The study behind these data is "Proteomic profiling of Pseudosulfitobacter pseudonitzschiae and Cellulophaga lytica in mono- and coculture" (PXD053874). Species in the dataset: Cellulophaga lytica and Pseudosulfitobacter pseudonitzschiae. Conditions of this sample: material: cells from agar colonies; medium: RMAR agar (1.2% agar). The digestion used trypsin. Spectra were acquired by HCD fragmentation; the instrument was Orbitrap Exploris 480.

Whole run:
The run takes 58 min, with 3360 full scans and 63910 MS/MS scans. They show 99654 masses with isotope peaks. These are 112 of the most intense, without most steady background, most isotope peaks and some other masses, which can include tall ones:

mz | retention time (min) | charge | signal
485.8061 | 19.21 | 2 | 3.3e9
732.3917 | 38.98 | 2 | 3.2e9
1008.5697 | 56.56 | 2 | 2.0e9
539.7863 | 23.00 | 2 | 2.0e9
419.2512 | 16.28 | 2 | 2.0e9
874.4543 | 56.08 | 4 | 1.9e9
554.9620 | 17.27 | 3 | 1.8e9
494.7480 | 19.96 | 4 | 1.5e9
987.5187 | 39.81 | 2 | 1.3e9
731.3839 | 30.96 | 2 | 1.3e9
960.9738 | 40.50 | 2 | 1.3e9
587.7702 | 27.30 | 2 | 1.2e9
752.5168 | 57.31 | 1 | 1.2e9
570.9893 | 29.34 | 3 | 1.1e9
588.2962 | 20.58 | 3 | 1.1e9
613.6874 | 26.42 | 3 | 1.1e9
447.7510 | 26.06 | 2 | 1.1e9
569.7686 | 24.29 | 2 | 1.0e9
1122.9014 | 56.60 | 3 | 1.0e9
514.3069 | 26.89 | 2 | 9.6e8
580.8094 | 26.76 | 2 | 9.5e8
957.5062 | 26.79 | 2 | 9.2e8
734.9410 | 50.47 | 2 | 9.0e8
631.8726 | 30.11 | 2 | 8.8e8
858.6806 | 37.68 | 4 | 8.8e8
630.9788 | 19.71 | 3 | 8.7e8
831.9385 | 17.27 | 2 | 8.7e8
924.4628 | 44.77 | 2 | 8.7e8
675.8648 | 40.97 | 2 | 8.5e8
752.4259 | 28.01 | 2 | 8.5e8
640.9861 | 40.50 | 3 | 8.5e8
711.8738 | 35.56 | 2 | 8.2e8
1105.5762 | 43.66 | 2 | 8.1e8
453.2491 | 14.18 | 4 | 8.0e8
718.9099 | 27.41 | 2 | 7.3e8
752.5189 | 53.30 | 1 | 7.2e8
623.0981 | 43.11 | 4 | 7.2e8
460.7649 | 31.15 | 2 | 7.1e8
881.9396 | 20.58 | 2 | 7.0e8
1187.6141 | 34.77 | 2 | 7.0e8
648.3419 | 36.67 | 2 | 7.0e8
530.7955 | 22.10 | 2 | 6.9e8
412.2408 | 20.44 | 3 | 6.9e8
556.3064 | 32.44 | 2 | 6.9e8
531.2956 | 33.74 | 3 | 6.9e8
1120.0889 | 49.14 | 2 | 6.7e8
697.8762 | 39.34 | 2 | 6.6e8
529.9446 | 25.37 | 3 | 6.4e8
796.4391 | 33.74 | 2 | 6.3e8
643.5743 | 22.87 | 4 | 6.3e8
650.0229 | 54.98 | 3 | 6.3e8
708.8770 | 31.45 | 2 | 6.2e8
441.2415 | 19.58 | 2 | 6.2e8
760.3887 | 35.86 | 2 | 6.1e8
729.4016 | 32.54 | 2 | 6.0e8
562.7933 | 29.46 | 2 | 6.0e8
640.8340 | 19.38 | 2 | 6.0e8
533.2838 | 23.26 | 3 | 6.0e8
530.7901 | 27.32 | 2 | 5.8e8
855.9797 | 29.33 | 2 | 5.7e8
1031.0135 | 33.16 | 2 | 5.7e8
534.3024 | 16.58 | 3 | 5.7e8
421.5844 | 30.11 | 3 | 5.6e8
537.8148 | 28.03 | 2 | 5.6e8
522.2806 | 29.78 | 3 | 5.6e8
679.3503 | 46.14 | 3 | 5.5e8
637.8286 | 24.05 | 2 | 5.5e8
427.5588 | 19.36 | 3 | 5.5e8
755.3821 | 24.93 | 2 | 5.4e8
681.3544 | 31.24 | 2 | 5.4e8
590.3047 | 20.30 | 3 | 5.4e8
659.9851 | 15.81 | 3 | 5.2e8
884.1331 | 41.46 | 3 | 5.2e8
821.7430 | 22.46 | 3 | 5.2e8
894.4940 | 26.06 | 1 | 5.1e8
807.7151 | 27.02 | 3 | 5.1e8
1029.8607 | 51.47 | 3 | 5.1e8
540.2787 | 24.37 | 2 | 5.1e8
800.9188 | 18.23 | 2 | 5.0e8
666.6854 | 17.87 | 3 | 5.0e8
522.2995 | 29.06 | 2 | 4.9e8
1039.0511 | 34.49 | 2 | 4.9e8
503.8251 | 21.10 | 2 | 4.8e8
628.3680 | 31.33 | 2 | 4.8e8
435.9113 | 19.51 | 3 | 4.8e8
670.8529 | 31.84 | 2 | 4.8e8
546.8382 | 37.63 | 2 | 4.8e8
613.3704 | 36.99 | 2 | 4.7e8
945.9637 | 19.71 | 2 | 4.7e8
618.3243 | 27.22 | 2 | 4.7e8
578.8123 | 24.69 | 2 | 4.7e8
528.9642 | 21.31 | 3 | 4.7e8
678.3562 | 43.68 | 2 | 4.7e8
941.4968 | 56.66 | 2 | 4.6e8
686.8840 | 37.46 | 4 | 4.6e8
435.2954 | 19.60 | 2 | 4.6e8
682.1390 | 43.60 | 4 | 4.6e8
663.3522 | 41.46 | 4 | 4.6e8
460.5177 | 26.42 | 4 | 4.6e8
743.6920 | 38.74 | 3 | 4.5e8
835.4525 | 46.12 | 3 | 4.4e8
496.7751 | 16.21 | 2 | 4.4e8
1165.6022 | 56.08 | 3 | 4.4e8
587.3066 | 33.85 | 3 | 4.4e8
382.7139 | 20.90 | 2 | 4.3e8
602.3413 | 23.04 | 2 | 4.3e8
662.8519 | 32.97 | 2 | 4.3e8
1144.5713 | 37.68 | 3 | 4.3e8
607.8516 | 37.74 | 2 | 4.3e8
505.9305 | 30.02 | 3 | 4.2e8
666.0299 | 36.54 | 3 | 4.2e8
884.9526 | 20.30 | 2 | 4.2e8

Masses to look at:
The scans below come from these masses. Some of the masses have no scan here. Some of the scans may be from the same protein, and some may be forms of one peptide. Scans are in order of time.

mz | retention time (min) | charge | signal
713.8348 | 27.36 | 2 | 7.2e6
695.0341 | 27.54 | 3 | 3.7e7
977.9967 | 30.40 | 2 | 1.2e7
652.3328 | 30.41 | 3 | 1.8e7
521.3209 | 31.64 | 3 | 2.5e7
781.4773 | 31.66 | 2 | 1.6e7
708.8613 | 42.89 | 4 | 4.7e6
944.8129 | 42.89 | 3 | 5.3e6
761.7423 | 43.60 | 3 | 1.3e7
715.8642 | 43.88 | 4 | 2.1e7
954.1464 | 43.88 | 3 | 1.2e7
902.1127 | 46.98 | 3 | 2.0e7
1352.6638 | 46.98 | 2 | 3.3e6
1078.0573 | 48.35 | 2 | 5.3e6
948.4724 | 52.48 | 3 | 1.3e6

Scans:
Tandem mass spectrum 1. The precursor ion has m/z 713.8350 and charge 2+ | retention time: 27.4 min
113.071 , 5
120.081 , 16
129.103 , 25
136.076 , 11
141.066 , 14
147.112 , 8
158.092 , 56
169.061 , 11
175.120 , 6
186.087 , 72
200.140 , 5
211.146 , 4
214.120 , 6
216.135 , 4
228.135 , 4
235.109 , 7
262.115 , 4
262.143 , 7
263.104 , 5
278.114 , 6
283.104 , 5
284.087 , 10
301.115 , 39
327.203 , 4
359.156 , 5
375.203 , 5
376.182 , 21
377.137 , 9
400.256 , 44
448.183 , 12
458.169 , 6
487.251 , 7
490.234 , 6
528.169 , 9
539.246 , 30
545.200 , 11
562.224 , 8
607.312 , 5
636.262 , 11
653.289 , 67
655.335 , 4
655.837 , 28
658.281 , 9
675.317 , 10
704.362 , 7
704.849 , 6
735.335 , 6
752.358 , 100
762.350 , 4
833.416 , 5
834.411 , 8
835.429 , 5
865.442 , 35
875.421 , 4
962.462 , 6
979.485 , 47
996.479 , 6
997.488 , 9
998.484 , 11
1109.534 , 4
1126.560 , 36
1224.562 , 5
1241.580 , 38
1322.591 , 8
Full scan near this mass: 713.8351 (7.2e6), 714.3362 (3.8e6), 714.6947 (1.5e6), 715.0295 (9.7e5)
Interpretation: NADFNIVNYNDK (99%)
Matched peaks:
113.071 , 5 = ?
120.081 , 16 = imm. F
129.103 , 25 = y1-H2O
136.076 , 11 = imm. Y
141.066 , 14 = ?
147.112 , 8 = y1
158.092 , 56 = a2
169.061 , 11 = b2-NH3
175.120 , 6 = ?
186.087 , 72 = b2
200.140 , 5 = NI-CO internal
211.146 , 4 = ?
214.120 , 6 = VN internal
216.135 , 4 = ?
228.135 , 4 = NI internal
235.109 , 7 = DF-CO internal
262.115 , 4 = ?
262.143 , 7 = y2
263.104 , 5 = DF internal
278.114 , 6 = NY internal
283.104 , 5 = b3-H2O
284.087 , 10 = b3-NH3
301.115 , 39 = b3
327.203 , 4 = NIV internal
359.156 , 5 = y3-NH3
375.203 , 5 = FNI internal
376.182 , 21 = y3
377.137 , 9 = ?
400.256 , 44 = ?
448.183 , 12 = b4
458.169 , 6 = ?
487.251 , 7 = ?
490.234 , 6 = ?
528.169 , 9 = ?
539.246 , 30 = y4
545.200 , 11 = b5-NH3
562.224 , 8 = b5
607.312 , 5 = ?
636.262 , 11 = y5-NH3
653.289 , 67 = y5
655.335 , 4 = ?
655.837 , 28 = ?
658.281 , 9 = b6-NH3
675.317 , 10 = b6
704.362 , 7 = ?
704.849 , 6 = ?
735.335 , 6 = y6-NH3
752.358 , 100 = y6
762.350 , 4 = ?
833.416 , 5 = ?
834.411 , 8 = ?
835.429 , 5 = ?
865.442 , 35 = y7
875.421 , 4 = ?
962.462 , 6 = y8-NH3
979.485 , 47 = y8
996.479 , 6 = ?
997.488 , 9 = ?
998.484 , 11 = ?
1109.534 , 4 = y9-NH3
1126.560 , 36 = y9
1224.562 , 5 = y10-NH3
1241.580 , 38 = y10
1322.591 , 8 = ?

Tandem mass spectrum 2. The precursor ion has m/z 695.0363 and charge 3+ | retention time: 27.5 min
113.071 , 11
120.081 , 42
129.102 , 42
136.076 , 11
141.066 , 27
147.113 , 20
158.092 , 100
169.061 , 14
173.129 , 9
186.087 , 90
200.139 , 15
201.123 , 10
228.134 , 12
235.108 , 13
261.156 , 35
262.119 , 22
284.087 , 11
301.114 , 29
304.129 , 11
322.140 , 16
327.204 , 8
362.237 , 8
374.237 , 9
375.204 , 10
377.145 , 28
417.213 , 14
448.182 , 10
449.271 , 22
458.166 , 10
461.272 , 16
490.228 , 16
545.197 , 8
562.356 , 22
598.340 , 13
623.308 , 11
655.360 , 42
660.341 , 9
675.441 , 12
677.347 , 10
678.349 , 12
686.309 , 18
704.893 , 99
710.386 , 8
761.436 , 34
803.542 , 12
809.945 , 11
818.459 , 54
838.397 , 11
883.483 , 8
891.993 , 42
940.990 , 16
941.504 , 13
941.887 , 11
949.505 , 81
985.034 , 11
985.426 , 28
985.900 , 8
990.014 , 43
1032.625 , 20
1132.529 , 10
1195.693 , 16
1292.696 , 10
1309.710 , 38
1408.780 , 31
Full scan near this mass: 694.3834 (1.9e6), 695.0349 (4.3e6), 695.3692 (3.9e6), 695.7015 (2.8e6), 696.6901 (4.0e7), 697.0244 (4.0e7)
Against scan 1, the neutral mass is about 656.43 Da heavier. The peaks in common include that scan's b2, b3, b4 and y1. Moved by the same mass: scan 1's y5 to 1309.710 (y11 here), y6 to 1408.780 (y12 here).
Interpretation: NADFNIVNYNDKILSSKK (99%)
Matched peaks:
113.071 , 11 = ?
120.081 , 42 = imm. F
129.102 , 42 = y1-H2O
136.076 , 11 = imm. Y
141.066 , 27 = ?
147.113 , 20 = y1
158.092 , 100 = a2
169.061 , 14 = b2-NH3
173.129 , 9 = LS-CO internal
186.087 , 90 = b2
200.139 , 15 = NI-CO internal
201.123 , 10 = LS internal
228.134 , 12 = NI internal
235.108 , 13 = ?
261.156 , 35 = ?
262.119 , 22 = FN internal
284.087 , 11 = b3-NH3
301.114 , 29 = b3
304.129 , 11 = ?
322.140 , 16 = ?
327.204 , 8 = NIV internal
362.237 , 8 = y3
374.237 , 9 = ?
375.204 , 10 = FNI internal
377.145 , 28 = DFN internal
417.213 , 14 = ?
448.182 , 10 = b4
449.271 , 22 = y4
458.166 , 10 = ?
461.272 , 16 = ?
490.228 , 16 = DFNI internal
545.197 , 8 = b5-NH3
562.356 , 22 = y5
598.340 , 13 = y10++
623.308 , 11 = ?
655.360 , 42 = y11++
660.341 , 9 = ?
675.441 , 12 = y6
677.347 , 10 = ?
678.349 , 12 = ?
686.309 , 18 = ?
704.893 , 99 = y12++
710.386 , 8 = ?
761.436 , 34 = y13++
803.542 , 12 = y7
809.945 , 11 = y14-NH3++
818.459 , 54 = y14++
838.397 , 11 = ?
883.483 , 8 = y15-NH3++
891.993 , 42 = y15++
940.990 , 16 = y16-NH3++
941.504 , 13 = ?
941.887 , 11 = ?
949.505 , 81 = y16++
985.034 , 11 = ?
985.426 , 28 = ?
985.900 , 8 = ?
990.014 , 43 = ?
1032.625 , 20 = ?
1132.529 , 10 = ?
1195.693 , 16 = ?
1292.696 , 10 = y11-NH3
1309.710 , 38 = y11
1408.780 , 31 = y12

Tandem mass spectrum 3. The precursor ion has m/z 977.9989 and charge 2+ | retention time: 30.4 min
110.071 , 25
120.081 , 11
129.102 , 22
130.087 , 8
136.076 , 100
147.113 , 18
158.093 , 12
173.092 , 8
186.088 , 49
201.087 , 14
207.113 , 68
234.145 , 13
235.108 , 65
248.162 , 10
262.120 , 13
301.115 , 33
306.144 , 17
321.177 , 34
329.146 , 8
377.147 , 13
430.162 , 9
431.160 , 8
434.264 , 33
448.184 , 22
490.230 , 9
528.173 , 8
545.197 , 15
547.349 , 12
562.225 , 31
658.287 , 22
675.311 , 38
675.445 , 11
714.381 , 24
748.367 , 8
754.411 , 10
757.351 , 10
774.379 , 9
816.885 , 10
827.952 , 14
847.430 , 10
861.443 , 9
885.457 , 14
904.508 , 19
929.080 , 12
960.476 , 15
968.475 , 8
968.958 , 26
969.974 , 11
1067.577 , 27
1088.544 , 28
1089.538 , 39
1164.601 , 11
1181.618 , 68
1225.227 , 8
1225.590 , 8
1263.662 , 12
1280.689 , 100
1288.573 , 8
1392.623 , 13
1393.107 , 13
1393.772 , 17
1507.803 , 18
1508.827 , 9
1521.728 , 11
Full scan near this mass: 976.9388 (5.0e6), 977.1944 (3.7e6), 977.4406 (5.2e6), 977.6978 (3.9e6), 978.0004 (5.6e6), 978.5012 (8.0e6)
Compared with scan 2, this peptide measures about 128.10 Da lighter. Shared peaks include that scan's b2, b3, b4 and y1. Moved by the same mass, divided by the ion's charge: that scan's y6 to 547.349 (y5 here), y7 to 675.445 (y6 here), y11 to 1181.618 (y10 here), y12 to 1280.689 (y11 here), y14++ to 754.411 (y13++ here).
Interpretation: NADFNIVNYNDKILSSK (99%)
Matched peaks:
110.071 , 25 = ?
120.081 , 11 = imm. F
129.102 , 22 = y1-H2O
130.087 , 8 = y1-NH3
136.076 , 100 = imm. Y
147.113 , 18 = y1
158.093 , 12 = a2
173.092 , 8 = ?
186.088 , 49 = b2
201.087 , 14 = ?
207.113 , 68 = ?
234.145 , 13 = y2
235.108 , 65 = ?
248.162 , 10 = ?
262.120 , 13 = FN internal
301.115 , 33 = b3
306.144 , 17 = ?
321.177 , 34 = y3
329.146 , 8 = ?
377.147 , 13 = DFN internal
430.162 , 9 = ?
431.160 , 8 = b4-NH3
434.264 , 33 = y4
448.184 , 22 = b4
490.230 , 9 = DFNI internal
528.173 , 8 = ?
545.197 , 15 = b5-NH3
547.349 , 12 = y5
562.225 , 31 = b5
658.287 , 22 = b6-NH3
675.311 , 38 = b6
675.445 , 11 = y6
714.381 , 24 = ?
748.367 , 8 = ?
754.411 , 10 = y13++
757.351 , 10 = b7-NH3
774.379 , 9 = b7
816.885 , 10 = ?
827.952 , 14 = y14++
847.430 , 10 = ?
861.443 , 9 = ?
885.457 , 14 = y15++
904.508 , 19 = y8
929.080 , 12 = ?
960.476 , 15 = ?
968.475 , 8 = ?
968.958 , 26 = ?
969.974 , 11 = ?
1067.577 , 27 = y9
1088.544 , 28 = ?
1089.538 , 39 = ?
1164.601 , 11 = y10-NH3
1181.618 , 68 = y10
1225.227 , 8 = ?
1225.590 , 8 = ?
1263.662 , 12 = y11-NH3
1280.689 , 100 = y11
1288.573 , 8 = ?
1392.623 , 13 = ?
1393.107 , 13 = ?
1393.772 , 17 = y12
1507.803 , 18 = y13
1508.827 , 9 = ?
1521.728 , 11 = b13

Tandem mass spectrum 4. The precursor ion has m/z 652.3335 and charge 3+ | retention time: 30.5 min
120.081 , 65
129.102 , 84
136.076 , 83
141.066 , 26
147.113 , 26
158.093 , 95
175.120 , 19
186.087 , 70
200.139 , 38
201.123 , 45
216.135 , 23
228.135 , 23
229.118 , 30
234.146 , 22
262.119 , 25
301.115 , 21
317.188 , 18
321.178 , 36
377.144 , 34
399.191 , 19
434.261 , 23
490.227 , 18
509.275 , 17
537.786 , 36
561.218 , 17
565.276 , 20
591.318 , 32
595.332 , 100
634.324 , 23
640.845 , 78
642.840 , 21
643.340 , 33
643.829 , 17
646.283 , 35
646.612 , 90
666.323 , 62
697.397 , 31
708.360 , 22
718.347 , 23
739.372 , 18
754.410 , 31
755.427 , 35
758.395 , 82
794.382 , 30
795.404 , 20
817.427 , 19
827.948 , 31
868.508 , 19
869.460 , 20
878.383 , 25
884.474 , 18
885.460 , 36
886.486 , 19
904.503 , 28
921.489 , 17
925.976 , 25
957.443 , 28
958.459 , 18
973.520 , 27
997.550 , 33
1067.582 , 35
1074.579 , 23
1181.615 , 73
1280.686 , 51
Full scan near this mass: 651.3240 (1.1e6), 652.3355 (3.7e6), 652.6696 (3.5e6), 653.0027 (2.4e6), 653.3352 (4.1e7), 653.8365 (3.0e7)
The same neutral mass as scan 3, in a different charge state and at about the same time. Recurring here: that scan's y4, y8, y9, y10, y11, y13++, y14++ and y15++.
Interpretation: NADFNIVNYNDKILSSK (99%)
Matched peaks:
120.081 , 65 = imm. F
129.102 , 84 = y1-H2O
136.076 , 83 = imm. Y
141.066 , 26 = ?
147.113 , 26 = y1
158.093 , 95 = a2
175.120 , 19 = ?
186.087 , 70 = b2
200.139 , 38 = NI-CO internal
201.123 , 45 = LS internal
216.135 , 23 = y2-H2O
228.135 , 23 = NI internal
229.118 , 30 = ?
234.146 , 22 = y2
262.119 , 25 = FN internal
301.115 , 21 = b3
317.188 , 18 = ?
321.178 , 36 = y3
377.144 , 34 = DFN internal
399.191 , 19 = ?
434.261 , 23 = y4
490.227 , 18 = DFNI internal
509.275 , 17 = ?
537.786 , 36 = ?
561.218 , 17 = ?
565.276 , 20 = ?
591.318 , 32 = y10++
595.332 , 100 = ?
634.324 , 23 = ?
640.845 , 78 = y11++
642.840 , 21 = ?
643.340 , 33 = ?
643.829 , 17 = ?
646.283 , 35 = ?
646.612 , 90 = ?
666.323 , 62 = ?
697.397 , 31 = y12++
708.360 , 22 = ?
718.347 , 23 = ?
739.372 , 18 = ?
754.410 , 31 = y13++
755.427 , 35 = ?
758.395 , 82 = ?
794.382 , 30 = ?
795.404 , 20 = ?
817.427 , 19 = ?
827.948 , 31 = y14++
868.508 , 19 = ?
869.460 , 20 = ?
878.383 , 25 = ?
884.474 , 18 = ?
885.460 , 36 = y15++
886.486 , 19 = y8-H2O
904.503 , 28 = y8
921.489 , 17 = ?
925.976 , 25 = ?
957.443 , 28 = ?
958.459 , 18 = ?
973.520 , 27 = ?
997.550 , 33 = ?
1067.582 , 35 = y9
1074.579 , 23 = ?
1181.615 , 73 = y10
1280.686 , 51 = y11

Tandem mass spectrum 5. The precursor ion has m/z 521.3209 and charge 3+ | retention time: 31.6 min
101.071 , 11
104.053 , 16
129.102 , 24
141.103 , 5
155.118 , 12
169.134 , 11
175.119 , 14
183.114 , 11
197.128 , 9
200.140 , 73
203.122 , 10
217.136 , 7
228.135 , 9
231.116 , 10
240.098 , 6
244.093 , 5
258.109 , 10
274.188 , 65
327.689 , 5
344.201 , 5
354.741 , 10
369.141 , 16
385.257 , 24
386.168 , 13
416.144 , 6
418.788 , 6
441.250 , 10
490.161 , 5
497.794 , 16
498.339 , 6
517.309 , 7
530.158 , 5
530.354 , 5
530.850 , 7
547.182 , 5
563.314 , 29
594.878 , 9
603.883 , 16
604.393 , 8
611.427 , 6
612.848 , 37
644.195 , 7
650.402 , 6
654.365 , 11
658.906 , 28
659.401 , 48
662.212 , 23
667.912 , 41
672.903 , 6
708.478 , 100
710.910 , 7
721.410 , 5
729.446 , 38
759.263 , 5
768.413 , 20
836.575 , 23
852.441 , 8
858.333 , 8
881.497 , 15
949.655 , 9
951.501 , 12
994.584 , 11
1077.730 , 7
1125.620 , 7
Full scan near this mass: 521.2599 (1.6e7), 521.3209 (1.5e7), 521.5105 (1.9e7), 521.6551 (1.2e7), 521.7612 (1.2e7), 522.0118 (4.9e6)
Interpretation: NIQEQIKPLLPLR (99%)
Matched peaks:
101.071 , 11 = imm. Q
104.053 , 16 = ?
129.102 , 24 = ?
141.103 , 5 = ?
155.118 , 12 = ?
169.134 , 11 = ?
175.119 , 14 = y1
183.114 , 11 = ?
197.128 , 9 = ?
200.140 , 73 = a2
203.122 , 10 = ?
217.136 , 7 = ?
228.135 , 9 = b2
231.116 , 10 = ?
240.098 , 6 = QE-H2O internal
244.093 , 5 = ?
258.109 , 10 = QE internal
274.188 , 65 = ?
327.689 , 5 = ?
344.201 , 5 = ?
354.741 , 10 = y6++
369.141 , 16 = ?
385.257 , 24 = y3
386.168 , 13 = QEQ internal
416.144 , 6 = ?
418.788 , 6 = y7++
441.250 , 10 = ?
490.161 , 5 = ?
497.794 , 16 = ?
498.339 , 6 = y4
517.309 , 7 = ?
530.158 , 5 = ?
530.354 , 5 = ?
530.850 , 7 = y9-NH3++
547.182 , 5 = ?
563.314 , 29 = ?
594.878 , 9 = y10-H2O++
603.883 , 16 = y10++
604.393 , 8 = ?
611.427 , 6 = y5
612.848 , 37 = ?
644.195 , 7 = ?
650.402 , 6 = ?
654.365 , 11 = ?
658.906 , 28 = y11-H2O++
659.401 , 48 = y11-NH3++
662.212 , 23 = ?
667.912 , 41 = y11++
672.903 , 6 = ?
708.478 , 100 = y6
710.910 , 7 = ?
721.410 , 5 = ?
729.446 , 38 = ?
759.263 , 5 = ?
768.413 , 20 = ?
836.575 , 23 = y7
852.441 , 8 = ?
858.333 , 8 = ?
881.497 , 15 = ?
949.655 , 9 = y8
951.501 , 12 = ?
994.584 , 11 = ?
1077.730 , 7 = y9
1125.620 , 7 = ?
Probable second peptide in the scan: MDDQGDPVVMLLNHKDVR, charge 4, m/z 521.26; its peaks: y2 = 274.188 | b4 = 490.161 | y4 = 517.309 | b5 = 547.182 | y5 = 654.365 | b6 = 662.212 | b7 = 759.263 | y6 = 768.413 | b8 = 858.333 | y7 = 881.497 | y8 = 994.584 | y9 = 1125.620

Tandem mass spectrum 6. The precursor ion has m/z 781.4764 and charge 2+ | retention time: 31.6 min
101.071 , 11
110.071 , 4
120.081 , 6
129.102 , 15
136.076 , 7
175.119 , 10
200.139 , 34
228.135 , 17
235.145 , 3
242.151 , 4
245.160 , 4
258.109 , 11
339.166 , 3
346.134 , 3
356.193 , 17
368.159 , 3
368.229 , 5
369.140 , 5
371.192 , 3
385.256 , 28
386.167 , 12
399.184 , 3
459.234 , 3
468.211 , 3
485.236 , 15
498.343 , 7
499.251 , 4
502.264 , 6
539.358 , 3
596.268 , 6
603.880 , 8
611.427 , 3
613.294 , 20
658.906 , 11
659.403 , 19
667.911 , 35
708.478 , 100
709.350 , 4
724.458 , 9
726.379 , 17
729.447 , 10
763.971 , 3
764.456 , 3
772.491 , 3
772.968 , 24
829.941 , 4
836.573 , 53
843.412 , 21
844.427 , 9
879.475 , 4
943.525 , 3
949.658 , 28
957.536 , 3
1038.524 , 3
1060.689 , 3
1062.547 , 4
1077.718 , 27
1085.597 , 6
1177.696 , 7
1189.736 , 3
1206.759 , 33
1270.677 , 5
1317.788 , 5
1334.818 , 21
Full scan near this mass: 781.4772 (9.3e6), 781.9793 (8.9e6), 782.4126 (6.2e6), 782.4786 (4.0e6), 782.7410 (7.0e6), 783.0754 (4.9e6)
Same neutral mass as scan 5, in a different charge state and at about the same time. Shared peaks include scan 5's y4, y5, y6, y7, y8, y9, y10++ and y11++.
Interpretation: NIQEQIKPLLPLR (99%)
Matched peaks:
101.071 , 11 = imm. Q
110.071 , 4 = ?
120.081 , 6 = ?
129.102 , 15 = ?
136.076 , 7 = ?
175.119 , 10 = y1
200.139 , 34 = a2
228.135 , 17 = b2
235.145 , 3 = ?
242.151 , 4 = IQ internal
245.160 , 4 = ?
258.109 , 11 = QE internal
339.166 , 3 = b3-NH3
346.134 , 3 = ?
356.193 , 17 = b3
368.159 , 3 = QEQ-H2O internal
368.229 , 5 = y3-NH3
369.140 , 5 = ?
371.192 , 3 = IQE internal
385.256 , 28 = y3
386.167 , 12 = QEQ internal
399.184 , 3 = ?
459.234 , 3 = ?
468.211 , 3 = b4-NH3
485.236 , 15 = b4
498.343 , 7 = y4
499.251 , 4 = IQEQ internal
502.264 , 6 = ?
539.358 , 3 = y9++
596.268 , 6 = b5-NH3
603.880 , 8 = y10++
611.427 , 3 = y5
613.294 , 20 = b5
658.906 , 11 = y11-H2O++
659.403 , 19 = y11-NH3++
667.911 , 35 = y11++
708.478 , 100 = y6
709.350 , 4 = b6-NH3
724.458 , 9 = y12++
726.379 , 17 = b6
729.447 , 10 = ?
763.971 , 3 = ?
764.456 , 3 = ?
772.491 , 3 = ?
772.968 , 24 = parent-NH3++
829.941 , 4 = ?
836.573 , 53 = y7
843.412 , 21 = ?
844.427 , 9 = ?
879.475 , 4 = ?
943.525 , 3 = ?
949.658 , 28 = y8
957.536 , 3 = ?
1038.524 , 3 = ?
1060.689 , 3 = y9-NH3
1062.547 , 4 = ?
1077.718 , 27 = y9
1085.597 , 6 = ?
1177.696 , 7 = b10
1189.736 , 3 = y10-NH3
1206.759 , 33 = y10
1270.677 , 5 = ?
1317.788 , 5 = y11-NH3
1334.818 , 21 = y11

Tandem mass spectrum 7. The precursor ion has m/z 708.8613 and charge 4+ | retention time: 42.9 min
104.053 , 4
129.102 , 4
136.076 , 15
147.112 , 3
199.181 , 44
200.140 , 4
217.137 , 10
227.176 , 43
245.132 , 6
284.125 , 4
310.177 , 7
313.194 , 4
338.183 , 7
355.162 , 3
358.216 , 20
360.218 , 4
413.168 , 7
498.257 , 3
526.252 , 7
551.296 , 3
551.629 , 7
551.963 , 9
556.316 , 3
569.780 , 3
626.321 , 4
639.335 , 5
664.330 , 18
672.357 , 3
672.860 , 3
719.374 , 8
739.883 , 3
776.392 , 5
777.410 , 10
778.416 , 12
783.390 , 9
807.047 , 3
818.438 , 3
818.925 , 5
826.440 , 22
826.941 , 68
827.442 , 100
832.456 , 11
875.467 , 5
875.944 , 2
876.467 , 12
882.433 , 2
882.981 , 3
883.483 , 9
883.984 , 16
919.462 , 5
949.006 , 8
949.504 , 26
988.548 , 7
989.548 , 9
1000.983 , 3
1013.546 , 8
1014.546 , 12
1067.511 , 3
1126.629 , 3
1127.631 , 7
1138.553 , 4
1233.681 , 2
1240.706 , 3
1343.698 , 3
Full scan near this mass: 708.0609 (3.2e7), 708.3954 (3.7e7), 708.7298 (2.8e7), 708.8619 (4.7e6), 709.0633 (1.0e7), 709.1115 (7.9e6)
Interpretation: KQLADYLYSNASNLLANAVSKDDYR (90%)
Matched peaks:
104.053 , 4 = ?
129.102 , 4 = ?
136.076 , 15 = imm. Y
147.112 , 3 = ?
199.181 , 44 = ?
200.140 , 4 = ?
217.137 , 10 = ?
227.176 , 43 = ?
245.132 , 6 = ?
284.125 , 4 = ?
310.177 , 7 = ?
313.194 , 4 = ?
338.183 , 7 = y2
355.162 , 3 = ?
358.216 , 20 = ?
360.218 , 4 = ?
413.168 , 7 = ?
498.257 , 3 = b8++
526.252 , 7 = ?
551.296 , 3 = ?
551.629 , 7 = ?
551.963 , 9 = ?
556.316 , 3 = b5
569.780 , 3 = y10++
626.321 , 4 = y11++
639.335 , 5 = ?
664.330 , 18 = ?
672.357 , 3 = ?
672.860 , 3 = ?
719.374 , 8 = b6
739.883 , 3 = y13++
776.392 , 5 = ?
777.410 , 10 = ?
778.416 , 12 = ?
783.390 , 9 = y14++
807.047 , 3 = ?
818.438 , 3 = ?
818.925 , 5 = y15++
826.440 , 22 = ?
826.941 , 68 = ?
827.442 , 100 = ?
832.456 , 11 = b7
875.467 , 5 = ?
875.944 , 2 = y16++
876.467 , 12 = ?
882.433 , 2 = y7
882.981 , 3 = ?
883.483 , 9 = ?
883.984 , 16 = ?
919.462 , 5 = y17++
949.006 , 8 = ?
949.504 , 26 = ?
988.548 , 7 = ?
989.548 , 9 = ?
1000.983 , 3 = y18++
1013.546 , 8 = ?
1014.546 , 12 = ?
1067.511 , 3 = y9
1126.629 , 3 = ?
1127.631 , 7 = ?
1138.553 , 4 = y10
1233.681 , 2 = ?
1240.706 , 3 = ?
1343.698 , 3 = ?
Probable second peptide in the scan: LIMLPGEEIIHVLPQEYK, charge 3, m/z 708.06; its peaks: y1 = 147.112 | b2 = 227.176 | y2 = 310.177 | b3 = 358.216 | y5 = 664.330 | y8 = 1013.546 | y9 = 1126.629

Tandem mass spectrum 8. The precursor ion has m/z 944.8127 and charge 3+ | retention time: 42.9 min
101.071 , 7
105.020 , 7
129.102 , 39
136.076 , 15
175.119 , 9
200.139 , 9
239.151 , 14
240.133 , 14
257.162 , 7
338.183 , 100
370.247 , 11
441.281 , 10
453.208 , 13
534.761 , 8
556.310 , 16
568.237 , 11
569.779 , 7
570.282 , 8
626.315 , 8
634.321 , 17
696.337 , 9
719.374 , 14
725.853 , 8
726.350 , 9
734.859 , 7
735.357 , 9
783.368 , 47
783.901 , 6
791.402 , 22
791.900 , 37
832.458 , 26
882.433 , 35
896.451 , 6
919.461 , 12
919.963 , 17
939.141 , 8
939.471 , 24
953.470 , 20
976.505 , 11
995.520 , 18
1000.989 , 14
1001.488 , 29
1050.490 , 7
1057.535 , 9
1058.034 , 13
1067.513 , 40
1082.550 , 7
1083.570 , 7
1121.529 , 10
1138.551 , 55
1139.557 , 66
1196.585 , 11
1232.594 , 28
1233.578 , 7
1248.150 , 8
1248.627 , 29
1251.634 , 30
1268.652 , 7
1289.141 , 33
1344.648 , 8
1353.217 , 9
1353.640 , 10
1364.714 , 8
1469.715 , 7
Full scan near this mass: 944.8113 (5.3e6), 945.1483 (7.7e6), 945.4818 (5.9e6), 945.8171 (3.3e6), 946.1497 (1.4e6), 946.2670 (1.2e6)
The same neutral mass as scan 7, in a different charge state and at about the same time. Shared peaks include that scan's b7, y2, y7, y9, y10, y10++, y17++ and y18++.
Interpretation: KQLADYLYSNASNLLANAVSKDDYR (99%)
Matched peaks:
101.071 , 7 = imm. Q
105.020 , 7 = ?
129.102 , 39 = ?
136.076 , 15 = imm. Y
175.119 , 9 = y1
200.139 , 9 = ?
239.151 , 14 = b2-H2O
240.133 , 14 = b2-NH3
257.162 , 7 = b2
338.183 , 100 = y2
370.247 , 11 = b3
441.281 , 10 = b4
453.208 , 13 = y3
534.761 , 8 = ?
556.310 , 16 = b5
568.237 , 11 = y4
569.779 , 7 = y10++
570.282 , 8 = y10++ iso1
626.315 , 8 = ?
634.321 , 17 = b11++
696.337 , 9 = y5
719.374 , 14 = b6
725.853 , 8 = b13-H2O++
726.350 , 9 = b13-NH3++
734.859 , 7 = b13++
735.357 , 9 = b13++ iso1
783.368 , 47 = y6
783.901 , 6 = ?
791.402 , 22 = b14++
791.900 , 37 = b14++ iso1
832.458 , 26 = b7
882.433 , 35 = y7
896.451 , 6 = ?
919.461 , 12 = y17++
919.963 , 17 = y17++ iso1
939.141 , 8 = parent-NH3+++
939.471 , 24 = parent-NH3+++ iso1
953.470 , 20 = y8
976.505 , 11 = ?
995.520 , 18 = b8
1000.989 , 14 = y18++
1001.488 , 29 = y18++ iso1
1050.490 , 7 = y9-NH3
1057.535 , 9 = y19++
1058.034 , 13 = y19++ iso1
1067.513 , 40 = y9
1082.550 , 7 = b9
1083.570 , 7 = ?
1121.529 , 10 = y10-NH3
1138.551 , 55 = y10
1139.557 , 66 = y10 iso1
1196.585 , 11 = ?
1232.594 , 28 = ?
1233.578 , 7 = ?
1248.150 , 8 = ?
1248.627 , 29 = ?
1251.634 , 30 = y11
1268.652 , 7 = ?
1289.141 , 33 = ?
1344.648 , 8 = ?
1353.217 , 9 = ?
1353.640 , 10 = ?
1364.714 , 8 = y12
1469.715 , 7 = ?

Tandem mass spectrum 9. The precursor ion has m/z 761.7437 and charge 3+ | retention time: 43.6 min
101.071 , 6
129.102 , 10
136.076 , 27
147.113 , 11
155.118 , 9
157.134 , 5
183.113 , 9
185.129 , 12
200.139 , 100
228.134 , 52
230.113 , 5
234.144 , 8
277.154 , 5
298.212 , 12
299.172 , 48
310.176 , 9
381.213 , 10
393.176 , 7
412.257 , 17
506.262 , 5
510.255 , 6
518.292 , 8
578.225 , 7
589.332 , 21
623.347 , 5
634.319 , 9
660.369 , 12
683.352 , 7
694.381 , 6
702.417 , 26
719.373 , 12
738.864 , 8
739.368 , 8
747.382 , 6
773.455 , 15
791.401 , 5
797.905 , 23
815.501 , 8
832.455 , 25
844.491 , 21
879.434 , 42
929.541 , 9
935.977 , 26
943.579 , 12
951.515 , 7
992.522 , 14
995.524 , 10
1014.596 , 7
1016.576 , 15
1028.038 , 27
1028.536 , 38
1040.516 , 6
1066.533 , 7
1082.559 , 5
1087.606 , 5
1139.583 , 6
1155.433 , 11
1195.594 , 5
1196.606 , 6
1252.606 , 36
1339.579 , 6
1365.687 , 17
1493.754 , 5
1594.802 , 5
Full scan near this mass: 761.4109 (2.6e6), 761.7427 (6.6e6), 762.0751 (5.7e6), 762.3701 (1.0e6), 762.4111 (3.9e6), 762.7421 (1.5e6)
Relative to scan 7, the neutral mass is about 549.21 Da lighter. Recurring here: that scan's b6 and b7. Moved by the same mass: scan 7's y9 to 518.292 (y5 here).
Interpretation: KQLADYLYSNASNLLANAVSK (90%)
Matched peaks:
101.071 , 6 = imm. Q
129.102 , 10 = y1-H2O
136.076 , 27 = imm. Y
147.113 , 11 = y1
155.118 , 9 = ?
157.134 , 5 = ?
183.113 , 9 = ?
185.129 , 12 = ?
200.139 , 100 = ?
228.134 , 52 = ?
230.113 , 5 = ?
234.144 , 8 = y2
277.154 , 5 = ?
298.212 , 12 = LLA internal
299.172 , 48 = ?
310.176 , 9 = ?
381.213 , 10 = ?
393.176 , 7 = ?
412.257 , 17 = ?
506.262 , 5 = ?
510.255 , 6 = ?
518.292 , 8 = y5
578.225 , 7 = ?
589.332 , 21 = y6
623.347 , 5 = ?
634.319 , 9 = b11++
660.369 , 12 = ?
683.352 , 7 = ?
694.381 , 6 = ?
702.417 , 26 = y7
719.373 , 12 = b6
738.864 , 8 = ?
739.368 , 8 = ?
747.382 , 6 = ?
773.455 , 15 = ?
791.401 , 5 = b14++
797.905 , 23 = ?
815.501 , 8 = y8
832.455 , 25 = b7
844.491 , 21 = ?
879.434 , 42 = ?
929.541 , 9 = y9
935.977 , 26 = ?
943.579 , 12 = ?
951.515 , 7 = ?
992.522 , 14 = ?
995.524 , 10 = b8
1014.596 , 7 = ?
1016.576 , 15 = y10
1028.038 , 27 = ?
1028.536 , 38 = ?
1040.516 , 6 = ?
1066.533 , 7 = ?
1082.559 , 5 = b9
1087.606 , 5 = y11
1139.583 , 6 = ?
1155.433 , 11 = ?
1195.594 , 5 = ?
1196.606 , 6 = b10
1252.606 , 36 = ?
1339.579 , 6 = ?
1365.687 , 17 = ?
1493.754 , 5 = ?
1594.802 , 5 = ?
Probable second peptide in the scan: NIALIYTQLGEDEKALEAYK, charge 3, m/z 761.40; its peaks: b2 = 228.134 | b3 = 299.172 | y2 = 310.176 | y3 = 381.213 | b4 = 412.257 | y4 = 510.255 | y6 = 694.381 | y8 = 951.515 | y10 = 1195.594 | y11 = 1252.606 | y12 = 1365.687 | y13 = 1493.754 | y14 = 1594.802

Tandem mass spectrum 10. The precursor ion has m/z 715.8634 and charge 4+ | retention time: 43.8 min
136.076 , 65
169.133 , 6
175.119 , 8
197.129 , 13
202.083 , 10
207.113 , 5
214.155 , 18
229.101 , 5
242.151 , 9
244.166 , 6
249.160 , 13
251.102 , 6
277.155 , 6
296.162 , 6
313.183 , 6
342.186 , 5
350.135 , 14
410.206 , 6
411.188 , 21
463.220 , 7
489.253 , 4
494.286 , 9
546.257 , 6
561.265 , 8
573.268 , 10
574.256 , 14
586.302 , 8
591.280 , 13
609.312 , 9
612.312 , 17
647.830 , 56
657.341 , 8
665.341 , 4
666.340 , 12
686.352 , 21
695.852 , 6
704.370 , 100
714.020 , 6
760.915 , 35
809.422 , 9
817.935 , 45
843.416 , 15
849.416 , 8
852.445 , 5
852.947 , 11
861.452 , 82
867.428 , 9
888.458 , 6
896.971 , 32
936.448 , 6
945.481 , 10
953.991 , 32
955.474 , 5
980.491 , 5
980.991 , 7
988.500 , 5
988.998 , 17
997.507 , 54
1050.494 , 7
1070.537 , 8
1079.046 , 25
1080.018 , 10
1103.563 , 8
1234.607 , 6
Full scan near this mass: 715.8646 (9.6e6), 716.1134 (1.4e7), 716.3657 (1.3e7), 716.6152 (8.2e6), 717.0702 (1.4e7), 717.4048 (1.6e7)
Interpretation: QLADYLYSNASNLLANAVSKDDYRR (99%)
Matched peaks:
136.076 , 65 = imm. Y
169.133 , 6 = ?
175.119 , 8 = y1
197.129 , 13 = ?
202.083 , 10 = SN internal
207.113 , 5 = ?
214.155 , 18 = a2
229.101 , 5 = ?
242.151 , 9 = b2
244.166 , 6 = ?
249.160 , 13 = YL-CO internal
251.102 , 6 = YS internal
277.155 , 6 = YL internal
296.162 , 6 = b3-NH3
313.183 , 6 = ?
342.186 , 5 = ?
350.135 , 14 = ADY internal
410.206 , 6 = b4-H2O
411.188 , 21 = b4-NH3
463.220 , 7 = LADY internal
489.253 , 4 = ?
494.286 , 9 = y3
546.257 , 6 = ?
561.265 , 8 = ?
573.268 , 10 = b5-H2O
574.256 , 14 = b5-NH3
586.302 , 8 = ?
591.280 , 13 = b5
609.312 , 9 = y4
612.312 , 17 = y10++
647.830 , 56 = y11++
657.341 , 8 = ?
665.341 , 4 = y18+++
666.340 , 12 = ?
686.352 , 21 = b6-H2O
695.852 , 6 = y12-NH3++
704.370 , 100 = b6
714.020 , 6 = ?
760.915 , 35 = y13++
809.422 , 9 = y14-NH3++
817.935 , 45 = y14++
843.416 , 15 = ?
849.416 , 8 = b7-H2O
852.445 , 5 = ?
852.947 , 11 = y15-NH3++
861.452 , 82 = y15++
867.428 , 9 = b7
888.458 , 6 = y16-NH3++
896.971 , 32 = y16++
936.448 , 6 = b8-H2O
945.481 , 10 = y17-NH3++
953.991 , 32 = y17++
955.474 , 5 = ?
980.491 , 5 = ?
980.991 , 7 = ?
988.500 , 5 = y18-H2O++
988.998 , 17 = y18-NH3++
997.507 , 54 = y18++
1050.494 , 7 = b9-H2O
1070.537 , 8 = y19-NH3++
1079.046 , 25 = y19++
1080.018 , 10 = ?
1103.563 , 8 = ?
1234.607 , 6 = ?

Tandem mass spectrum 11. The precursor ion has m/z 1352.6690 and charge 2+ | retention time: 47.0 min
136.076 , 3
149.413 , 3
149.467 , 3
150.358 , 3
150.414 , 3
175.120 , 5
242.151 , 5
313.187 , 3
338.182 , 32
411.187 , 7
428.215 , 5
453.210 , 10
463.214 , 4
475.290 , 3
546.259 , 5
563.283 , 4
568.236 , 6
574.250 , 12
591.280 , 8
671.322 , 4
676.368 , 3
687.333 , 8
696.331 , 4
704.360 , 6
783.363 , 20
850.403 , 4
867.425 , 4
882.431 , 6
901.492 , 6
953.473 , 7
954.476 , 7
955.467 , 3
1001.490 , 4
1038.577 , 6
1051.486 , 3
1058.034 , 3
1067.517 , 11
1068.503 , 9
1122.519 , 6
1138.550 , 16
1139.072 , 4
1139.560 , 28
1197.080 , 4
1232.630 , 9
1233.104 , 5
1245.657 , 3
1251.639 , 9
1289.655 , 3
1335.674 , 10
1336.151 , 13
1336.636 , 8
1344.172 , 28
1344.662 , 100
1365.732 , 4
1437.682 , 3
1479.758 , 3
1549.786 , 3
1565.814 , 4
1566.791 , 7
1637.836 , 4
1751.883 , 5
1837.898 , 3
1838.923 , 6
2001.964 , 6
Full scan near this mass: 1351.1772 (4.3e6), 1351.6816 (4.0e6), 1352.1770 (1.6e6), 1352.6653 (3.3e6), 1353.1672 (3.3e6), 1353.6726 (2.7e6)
Relative to scan 7, the neutral mass is about 128.09 Da lighter. Recurring here: scan 7's y2, y7, y9 and y10. Shifted by that mass: that scan's b5 to 428.215 (b4 here), b6 to 591.280 (b5 here), b7 to 704.360 (b6 here).
Interpretation: QLADYLYSNASNLLANAVSKDDYR (99%)
Matched peaks:
136.076 , 3 = imm. Y
149.413 , 3 = ?
149.467 , 3 = ?
150.358 , 3 = ?
150.414 , 3 = ?
175.120 , 5 = y1
242.151 , 5 = b2
313.187 , 3 = b3
338.182 , 32 = y2
411.187 , 7 = b4-NH3
428.215 , 5 = b4
453.210 , 10 = y3
463.214 , 4 = ?
475.290 , 3 = ?
546.259 , 5 = ?
563.283 , 4 = a5
568.236 , 6 = y4
574.250 , 12 = b5-NH3
591.280 , 8 = b5
671.322 , 4 = ?
676.368 , 3 = a6
687.333 , 8 = b6-NH3
696.331 , 4 = y5
704.360 , 6 = b6
783.363 , 20 = y6
850.403 , 4 = b7-NH3
867.425 , 4 = b7
882.431 , 6 = y7
901.492 , 6 = ?
953.473 , 7 = y8
954.476 , 7 = y8 iso1
955.467 , 3 = ?
1001.490 , 4 = ?
1038.577 , 6 = ?
1051.486 , 3 = b9-NH3
1058.034 , 3 = ?
1067.517 , 11 = y9
1068.503 , 9 = b9
1122.519 , 6 = b10-NH3
1138.550 , 16 = y10
1139.072 , 4 = y20++
1139.560 , 28 = ?
1197.080 , 4 = ?
1232.630 , 9 = ?
1233.104 , 5 = ?
1245.657 , 3 = ?
1251.639 , 9 = y11
1289.655 , 3 = ?
1335.674 , 10 = ?
1336.151 , 13 = ?
1336.636 , 8 = ?
1344.172 , 28 = parent-NH3++
1344.662 , 100 = ?
1365.732 , 4 = ?
1437.682 , 3 = ?
1479.758 , 3 = ?
1549.786 , 3 = ?
1565.814 , 4 = y14
1566.791 , 7 = b14
1637.836 , 4 = b15
1751.883 , 5 = b16
1837.898 , 3 = y17
1838.923 , 6 = ?
2001.964 , 6 = ?

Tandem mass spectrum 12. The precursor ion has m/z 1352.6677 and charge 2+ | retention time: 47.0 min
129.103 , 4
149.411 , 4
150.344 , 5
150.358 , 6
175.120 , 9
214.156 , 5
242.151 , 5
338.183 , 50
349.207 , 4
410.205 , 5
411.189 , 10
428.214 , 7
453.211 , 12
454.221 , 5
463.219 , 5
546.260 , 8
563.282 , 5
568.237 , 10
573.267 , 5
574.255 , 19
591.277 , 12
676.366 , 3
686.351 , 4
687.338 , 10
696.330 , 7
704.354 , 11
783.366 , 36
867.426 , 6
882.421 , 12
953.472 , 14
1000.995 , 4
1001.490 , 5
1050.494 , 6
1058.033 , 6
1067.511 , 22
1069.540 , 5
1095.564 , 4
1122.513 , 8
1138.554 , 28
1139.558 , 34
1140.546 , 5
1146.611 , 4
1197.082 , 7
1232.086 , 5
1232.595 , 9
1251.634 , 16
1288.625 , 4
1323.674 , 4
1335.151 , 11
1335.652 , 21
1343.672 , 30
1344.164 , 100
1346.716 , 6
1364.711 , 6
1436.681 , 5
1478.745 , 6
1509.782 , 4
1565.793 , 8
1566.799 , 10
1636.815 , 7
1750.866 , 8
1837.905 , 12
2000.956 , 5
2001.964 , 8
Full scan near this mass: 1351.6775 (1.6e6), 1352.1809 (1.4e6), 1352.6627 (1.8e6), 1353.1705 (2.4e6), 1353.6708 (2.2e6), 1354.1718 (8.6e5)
The same precursor as scan 11 and at about the same time. Recurring here: that scan's y6, y7, y8, y9, y10, y11, y14 and y17.
Interpretation: QLADYLYSNASNLLANAVSKDDYR (99%)
Matched peaks:
129.103 , 4 = ?
149.411 , 4 = ?
150.344 , 5 = ?
150.358 , 6 = ?
175.120 , 9 = y1
214.156 , 5 = a2
242.151 , 5 = b2
338.183 , 50 = y2
349.207 , 4 = ?
410.205 , 5 = b4-H2O
411.189 , 10 = b4-NH3
428.214 , 7 = b4
453.211 , 12 = y3
454.221 , 5 = ?
463.219 , 5 = LADY internal
546.260 , 8 = ?
563.282 , 5 = a5
568.237 , 10 = y4
573.267 , 5 = b5-H2O
574.255 , 19 = b5-NH3
591.277 , 12 = b5
676.366 , 3 = a6
686.351 , 4 = b6-H2O
687.338 , 10 = b6-NH3
696.330 , 7 = y5
704.354 , 11 = b6
783.366 , 36 = y6
867.426 , 6 = b7
882.421 , 12 = y7
953.472 , 14 = y8
1000.995 , 4 = y18++
1001.490 , 5 = y18++ iso1
1050.494 , 6 = b9-H2O
1058.033 , 6 = ?
1067.511 , 22 = y9
1069.540 , 5 = ?
1095.564 , 4 = ?
1122.513 , 8 = b10-NH3
1138.554 , 28 = y10
1139.558 , 34 = b10
1140.546 , 5 = ?
1146.611 , 4 = ?
1197.082 , 7 = ?
1232.086 , 5 = y22++
1232.595 , 9 = y22++ iso1
1251.634 , 16 = y11
1288.625 , 4 = y23++
1323.674 , 4 = ?
1335.151 , 11 = ?
1335.652 , 21 = ?
1343.672 , 30 = parent-H2O++
1344.164 , 100 = parent-NH3++
1346.716 , 6 = y12-H2O
1364.711 , 6 = y12
1436.681 , 5 = b13-NH3
1478.745 , 6 = y13
1509.782 , 4 = ?
1565.793 , 8 = y14
1566.799 , 10 = b14
1636.815 , 7 = y15
1750.866 , 8 = y16
1837.905 , 12 = y17
2000.956 , 5 = y18
2001.964 , 8 = y18 iso1

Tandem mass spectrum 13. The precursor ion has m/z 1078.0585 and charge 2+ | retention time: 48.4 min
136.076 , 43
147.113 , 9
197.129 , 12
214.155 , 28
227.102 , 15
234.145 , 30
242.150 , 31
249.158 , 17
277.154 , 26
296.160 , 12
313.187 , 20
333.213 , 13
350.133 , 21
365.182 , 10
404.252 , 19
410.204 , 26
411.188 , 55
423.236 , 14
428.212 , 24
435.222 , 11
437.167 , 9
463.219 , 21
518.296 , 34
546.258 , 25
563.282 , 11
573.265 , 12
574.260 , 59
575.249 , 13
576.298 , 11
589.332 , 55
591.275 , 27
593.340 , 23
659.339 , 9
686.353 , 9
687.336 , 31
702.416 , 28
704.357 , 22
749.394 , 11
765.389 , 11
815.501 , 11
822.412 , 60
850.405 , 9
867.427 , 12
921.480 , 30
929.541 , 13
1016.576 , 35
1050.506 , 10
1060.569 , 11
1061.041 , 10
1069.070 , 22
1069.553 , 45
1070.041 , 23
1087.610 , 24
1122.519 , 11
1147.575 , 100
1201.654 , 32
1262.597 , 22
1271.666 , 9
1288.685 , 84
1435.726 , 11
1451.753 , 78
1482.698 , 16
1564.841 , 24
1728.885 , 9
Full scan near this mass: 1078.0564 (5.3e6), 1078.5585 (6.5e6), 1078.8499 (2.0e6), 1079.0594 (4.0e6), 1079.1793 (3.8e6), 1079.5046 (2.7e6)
Compared with scan 9, this peptide measures about 128.11 Da lighter. The peaks in common include that scan's y2, y5, y6, y7, y8, y9, y10 and y11. Moved by the same mass: scan 9's b6 to 591.275 (b5 here), b7 to 704.357 (b6 here), b8 to 867.427 (b7 here).
Interpretation: QLADYLYSNASNLLANAVSK (99%)
Matched peaks:
136.076 , 43 = imm. Y
147.113 , 9 = y1
197.129 , 12 = ?
214.155 , 28 = a2
227.102 , 15 = ?
234.145 , 30 = y2
242.150 , 31 = b2
249.158 , 17 = YL-CO internal
277.154 , 26 = YL internal
296.160 , 12 = b3-NH3
313.187 , 20 = b3
333.213 , 13 = y3
350.133 , 21 = ADY internal
365.182 , 10 = ?
404.252 , 19 = y4
410.204 , 26 = b4-H2O
411.188 , 55 = b4-NH3
423.236 , 14 = ?
428.212 , 24 = b4
435.222 , 11 = ?
437.167 , 9 = ?
463.219 , 21 = LADY internal
518.296 , 34 = y5
546.258 , 25 = ?
563.282 , 11 = a5
573.265 , 12 = b5-H2O
574.260 , 59 = ?
575.249 , 13 = ?
576.298 , 11 = ?
589.332 , 55 = y6
591.275 , 27 = b5
593.340 , 23 = ?
659.339 , 9 = ?
686.353 , 9 = b6-H2O
687.336 , 31 = b6-NH3
702.416 , 28 = y7
704.357 , 22 = b6
749.394 , 11 = ?
765.389 , 11 = ?
815.501 , 11 = y8
822.412 , 60 = ?
850.405 , 9 = b7-NH3
867.427 , 12 = b7
921.480 , 30 = ?
929.541 , 13 = y9
1016.576 , 35 = y10
1050.506 , 10 = ?
1060.569 , 11 = ?
1061.041 , 10 = ?
1069.070 , 22 = ?
1069.553 , 45 = parent-NH3++
1070.041 , 23 = ?
1087.610 , 24 = y11
1122.519 , 11 = b10-NH3
1147.575 , 100 = ?
1201.654 , 32 = y12
1262.597 , 22 = ?
1271.666 , 9 = y13-NH3
1288.685 , 84 = y13
1435.726 , 11 = ?
1451.753 , 78 = y14
1482.698 , 16 = ?
1564.841 , 24 = y15
1728.885 , 9 = ?

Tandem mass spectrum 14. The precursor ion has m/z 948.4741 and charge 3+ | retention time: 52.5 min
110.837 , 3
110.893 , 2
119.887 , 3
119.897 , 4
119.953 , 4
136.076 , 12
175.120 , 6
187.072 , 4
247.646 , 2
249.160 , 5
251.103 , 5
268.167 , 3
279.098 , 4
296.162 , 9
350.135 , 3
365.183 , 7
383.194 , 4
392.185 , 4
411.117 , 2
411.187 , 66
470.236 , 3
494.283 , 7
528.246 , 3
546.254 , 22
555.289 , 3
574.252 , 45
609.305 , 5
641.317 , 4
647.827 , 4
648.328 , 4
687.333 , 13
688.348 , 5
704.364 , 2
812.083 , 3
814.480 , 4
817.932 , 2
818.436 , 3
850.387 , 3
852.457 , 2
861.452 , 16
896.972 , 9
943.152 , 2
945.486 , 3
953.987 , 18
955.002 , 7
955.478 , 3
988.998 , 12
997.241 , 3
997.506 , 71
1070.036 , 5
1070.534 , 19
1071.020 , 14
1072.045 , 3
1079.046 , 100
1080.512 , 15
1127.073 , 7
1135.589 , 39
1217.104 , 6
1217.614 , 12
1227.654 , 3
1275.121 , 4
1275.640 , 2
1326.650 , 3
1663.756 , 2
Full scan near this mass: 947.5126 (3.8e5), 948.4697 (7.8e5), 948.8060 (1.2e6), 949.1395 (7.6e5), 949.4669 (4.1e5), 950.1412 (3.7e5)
Relative to scan 10, this peptide measures about 17.02 Da lighter. The peaks in common include scan 10's y4, y11++, y14++, y15++, y16++, y17++, y18++ and y19++. Moved by the same mass: scan 10's b5 to 574.252, b6 to 687.333, b7 to 850.387.
Interpretation: (-17.03)-QLADYLYSNASNLLANAVSKDDYRR (99%)
Matched peaks:
110.837 , 3 = ?
110.893 , 2 = ?
119.887 , 3 = ?
119.897 , 4 = ?
119.953 , 4 = ?
136.076 , 12 = imm. Y
175.120 , 6 = y1
187.072 , 4 = AD internal
247.646 , 2 = y3++
249.160 , 5 = ?
251.103 , 5 = YS internal
268.167 , 3 = a3
279.098 , 4 = DY internal
296.162 , 9 = b3
350.135 , 3 = ADY internal
365.183 , 7 = ?
383.194 , 4 = a4
392.185 , 4 = DYL internal
411.117 , 2 = ?
411.187 , 66 = b4
470.236 , 3 = y7++
494.283 , 7 = y3
528.246 , 3 = ?
546.254 , 22 = a5
555.289 , 3 = y9++
574.252 , 45 = b5
609.305 , 5 = y4
641.317 , 4 = ?
647.827 , 4 = y11++
648.328 , 4 = y11++ iso1
687.333 , 13 = b6
688.348 , 5 = ?
704.364 , 2 = y12++
812.083 , 3 = ?
814.480 , 4 = ?
817.932 , 2 = y14++
818.436 , 3 = y14++ iso1
850.387 , 3 = b7
852.457 , 2 = y15-H2O++
861.452 , 16 = y15++
896.972 , 9 = y16++
943.152 , 2 = ?
945.486 , 3 = y17-NH3++
953.987 , 18 = y17++
955.002 , 7 = ?
955.478 , 3 = ?
988.998 , 12 = y18-NH3++
997.241 , 3 = ?
997.506 , 71 = y18++
1070.036 , 5 = y19-H2O++
1070.534 , 19 = y19-NH3++
1071.020 , 14 = ?
1072.045 , 3 = ?
1079.046 , 100 = y19++
1080.512 , 15 = ?
1127.073 , 7 = y20-NH3++
1135.589 , 39 = y20++
1217.104 , 6 = y21++
1217.614 , 12 = y21++ iso1
1227.654 , 3 = ?
1275.121 , 4 = ?
1275.640 , 2 = ?
1326.650 , 3 = b24-NH3++
1663.756 , 2 = ?

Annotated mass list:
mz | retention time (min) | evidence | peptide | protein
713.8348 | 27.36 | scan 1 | NADFNIVNYNDK | Uncharacterized protein (F0R9X6)
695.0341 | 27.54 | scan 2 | NADFNIVNYNDKILSSKK | Uncharacterized protein (F0R9X6)
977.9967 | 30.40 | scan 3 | NADFNIVNYNDKILSSK | Uncharacterized protein (F0R9X6)
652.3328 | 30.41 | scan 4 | NADFNIVNYNDKILSSK | Uncharacterized protein (F0R9X6)
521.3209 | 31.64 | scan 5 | NIQEQIKPLLPLR | Uncharacterized protein (F0R9X6)
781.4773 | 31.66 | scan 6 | NIQEQIKPLLPLR | Uncharacterized protein (F0R9X6)
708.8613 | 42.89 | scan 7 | KQLADYLYSNASNLLANAVSKDDYR | Uncharacterized protein (F0R9X6)
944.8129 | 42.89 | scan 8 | KQLADYLYSNASNLLANAVSKDDYR | Uncharacterized protein (F0R9X6)
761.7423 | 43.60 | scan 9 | KQLADYLYSNASNLLANAVSK | Uncharacterized protein (F0R9X6)
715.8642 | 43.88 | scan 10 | QLADYLYSNASNLLANAVSKDDYRR | Uncharacterized protein (F0R9X6)
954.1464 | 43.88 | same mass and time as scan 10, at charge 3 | QLADYLYSNASNLLANAVSKDDYRR | Uncharacterized protein (F0R9X6)
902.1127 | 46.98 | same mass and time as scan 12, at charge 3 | QLADYLYSNASNLLANAVSKDDYR | Uncharacterized protein (F0R9X6)
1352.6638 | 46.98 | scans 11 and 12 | QLADYLYSNASNLLANAVSKDDYR | Uncharacterized protein (F0R9X6)
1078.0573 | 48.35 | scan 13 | QLADYLYSNASNLLANAVSK | Uncharacterized protein (F0R9X6)
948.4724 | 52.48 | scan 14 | (-17.03)-QLADYLYSNASNLLANAVSKDDYRR | Uncharacterized protein (F0R9X6)

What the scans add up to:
- Scans 1, 2, 3, 4, 5, 6, 7, 8, 9, 10, 11, 12, 13 and 14: 9 peptides of Uncharacterized protein (Celly_2654, F0R9X6). These scans cover residues 116-128 and 135-177 of its 412 residues.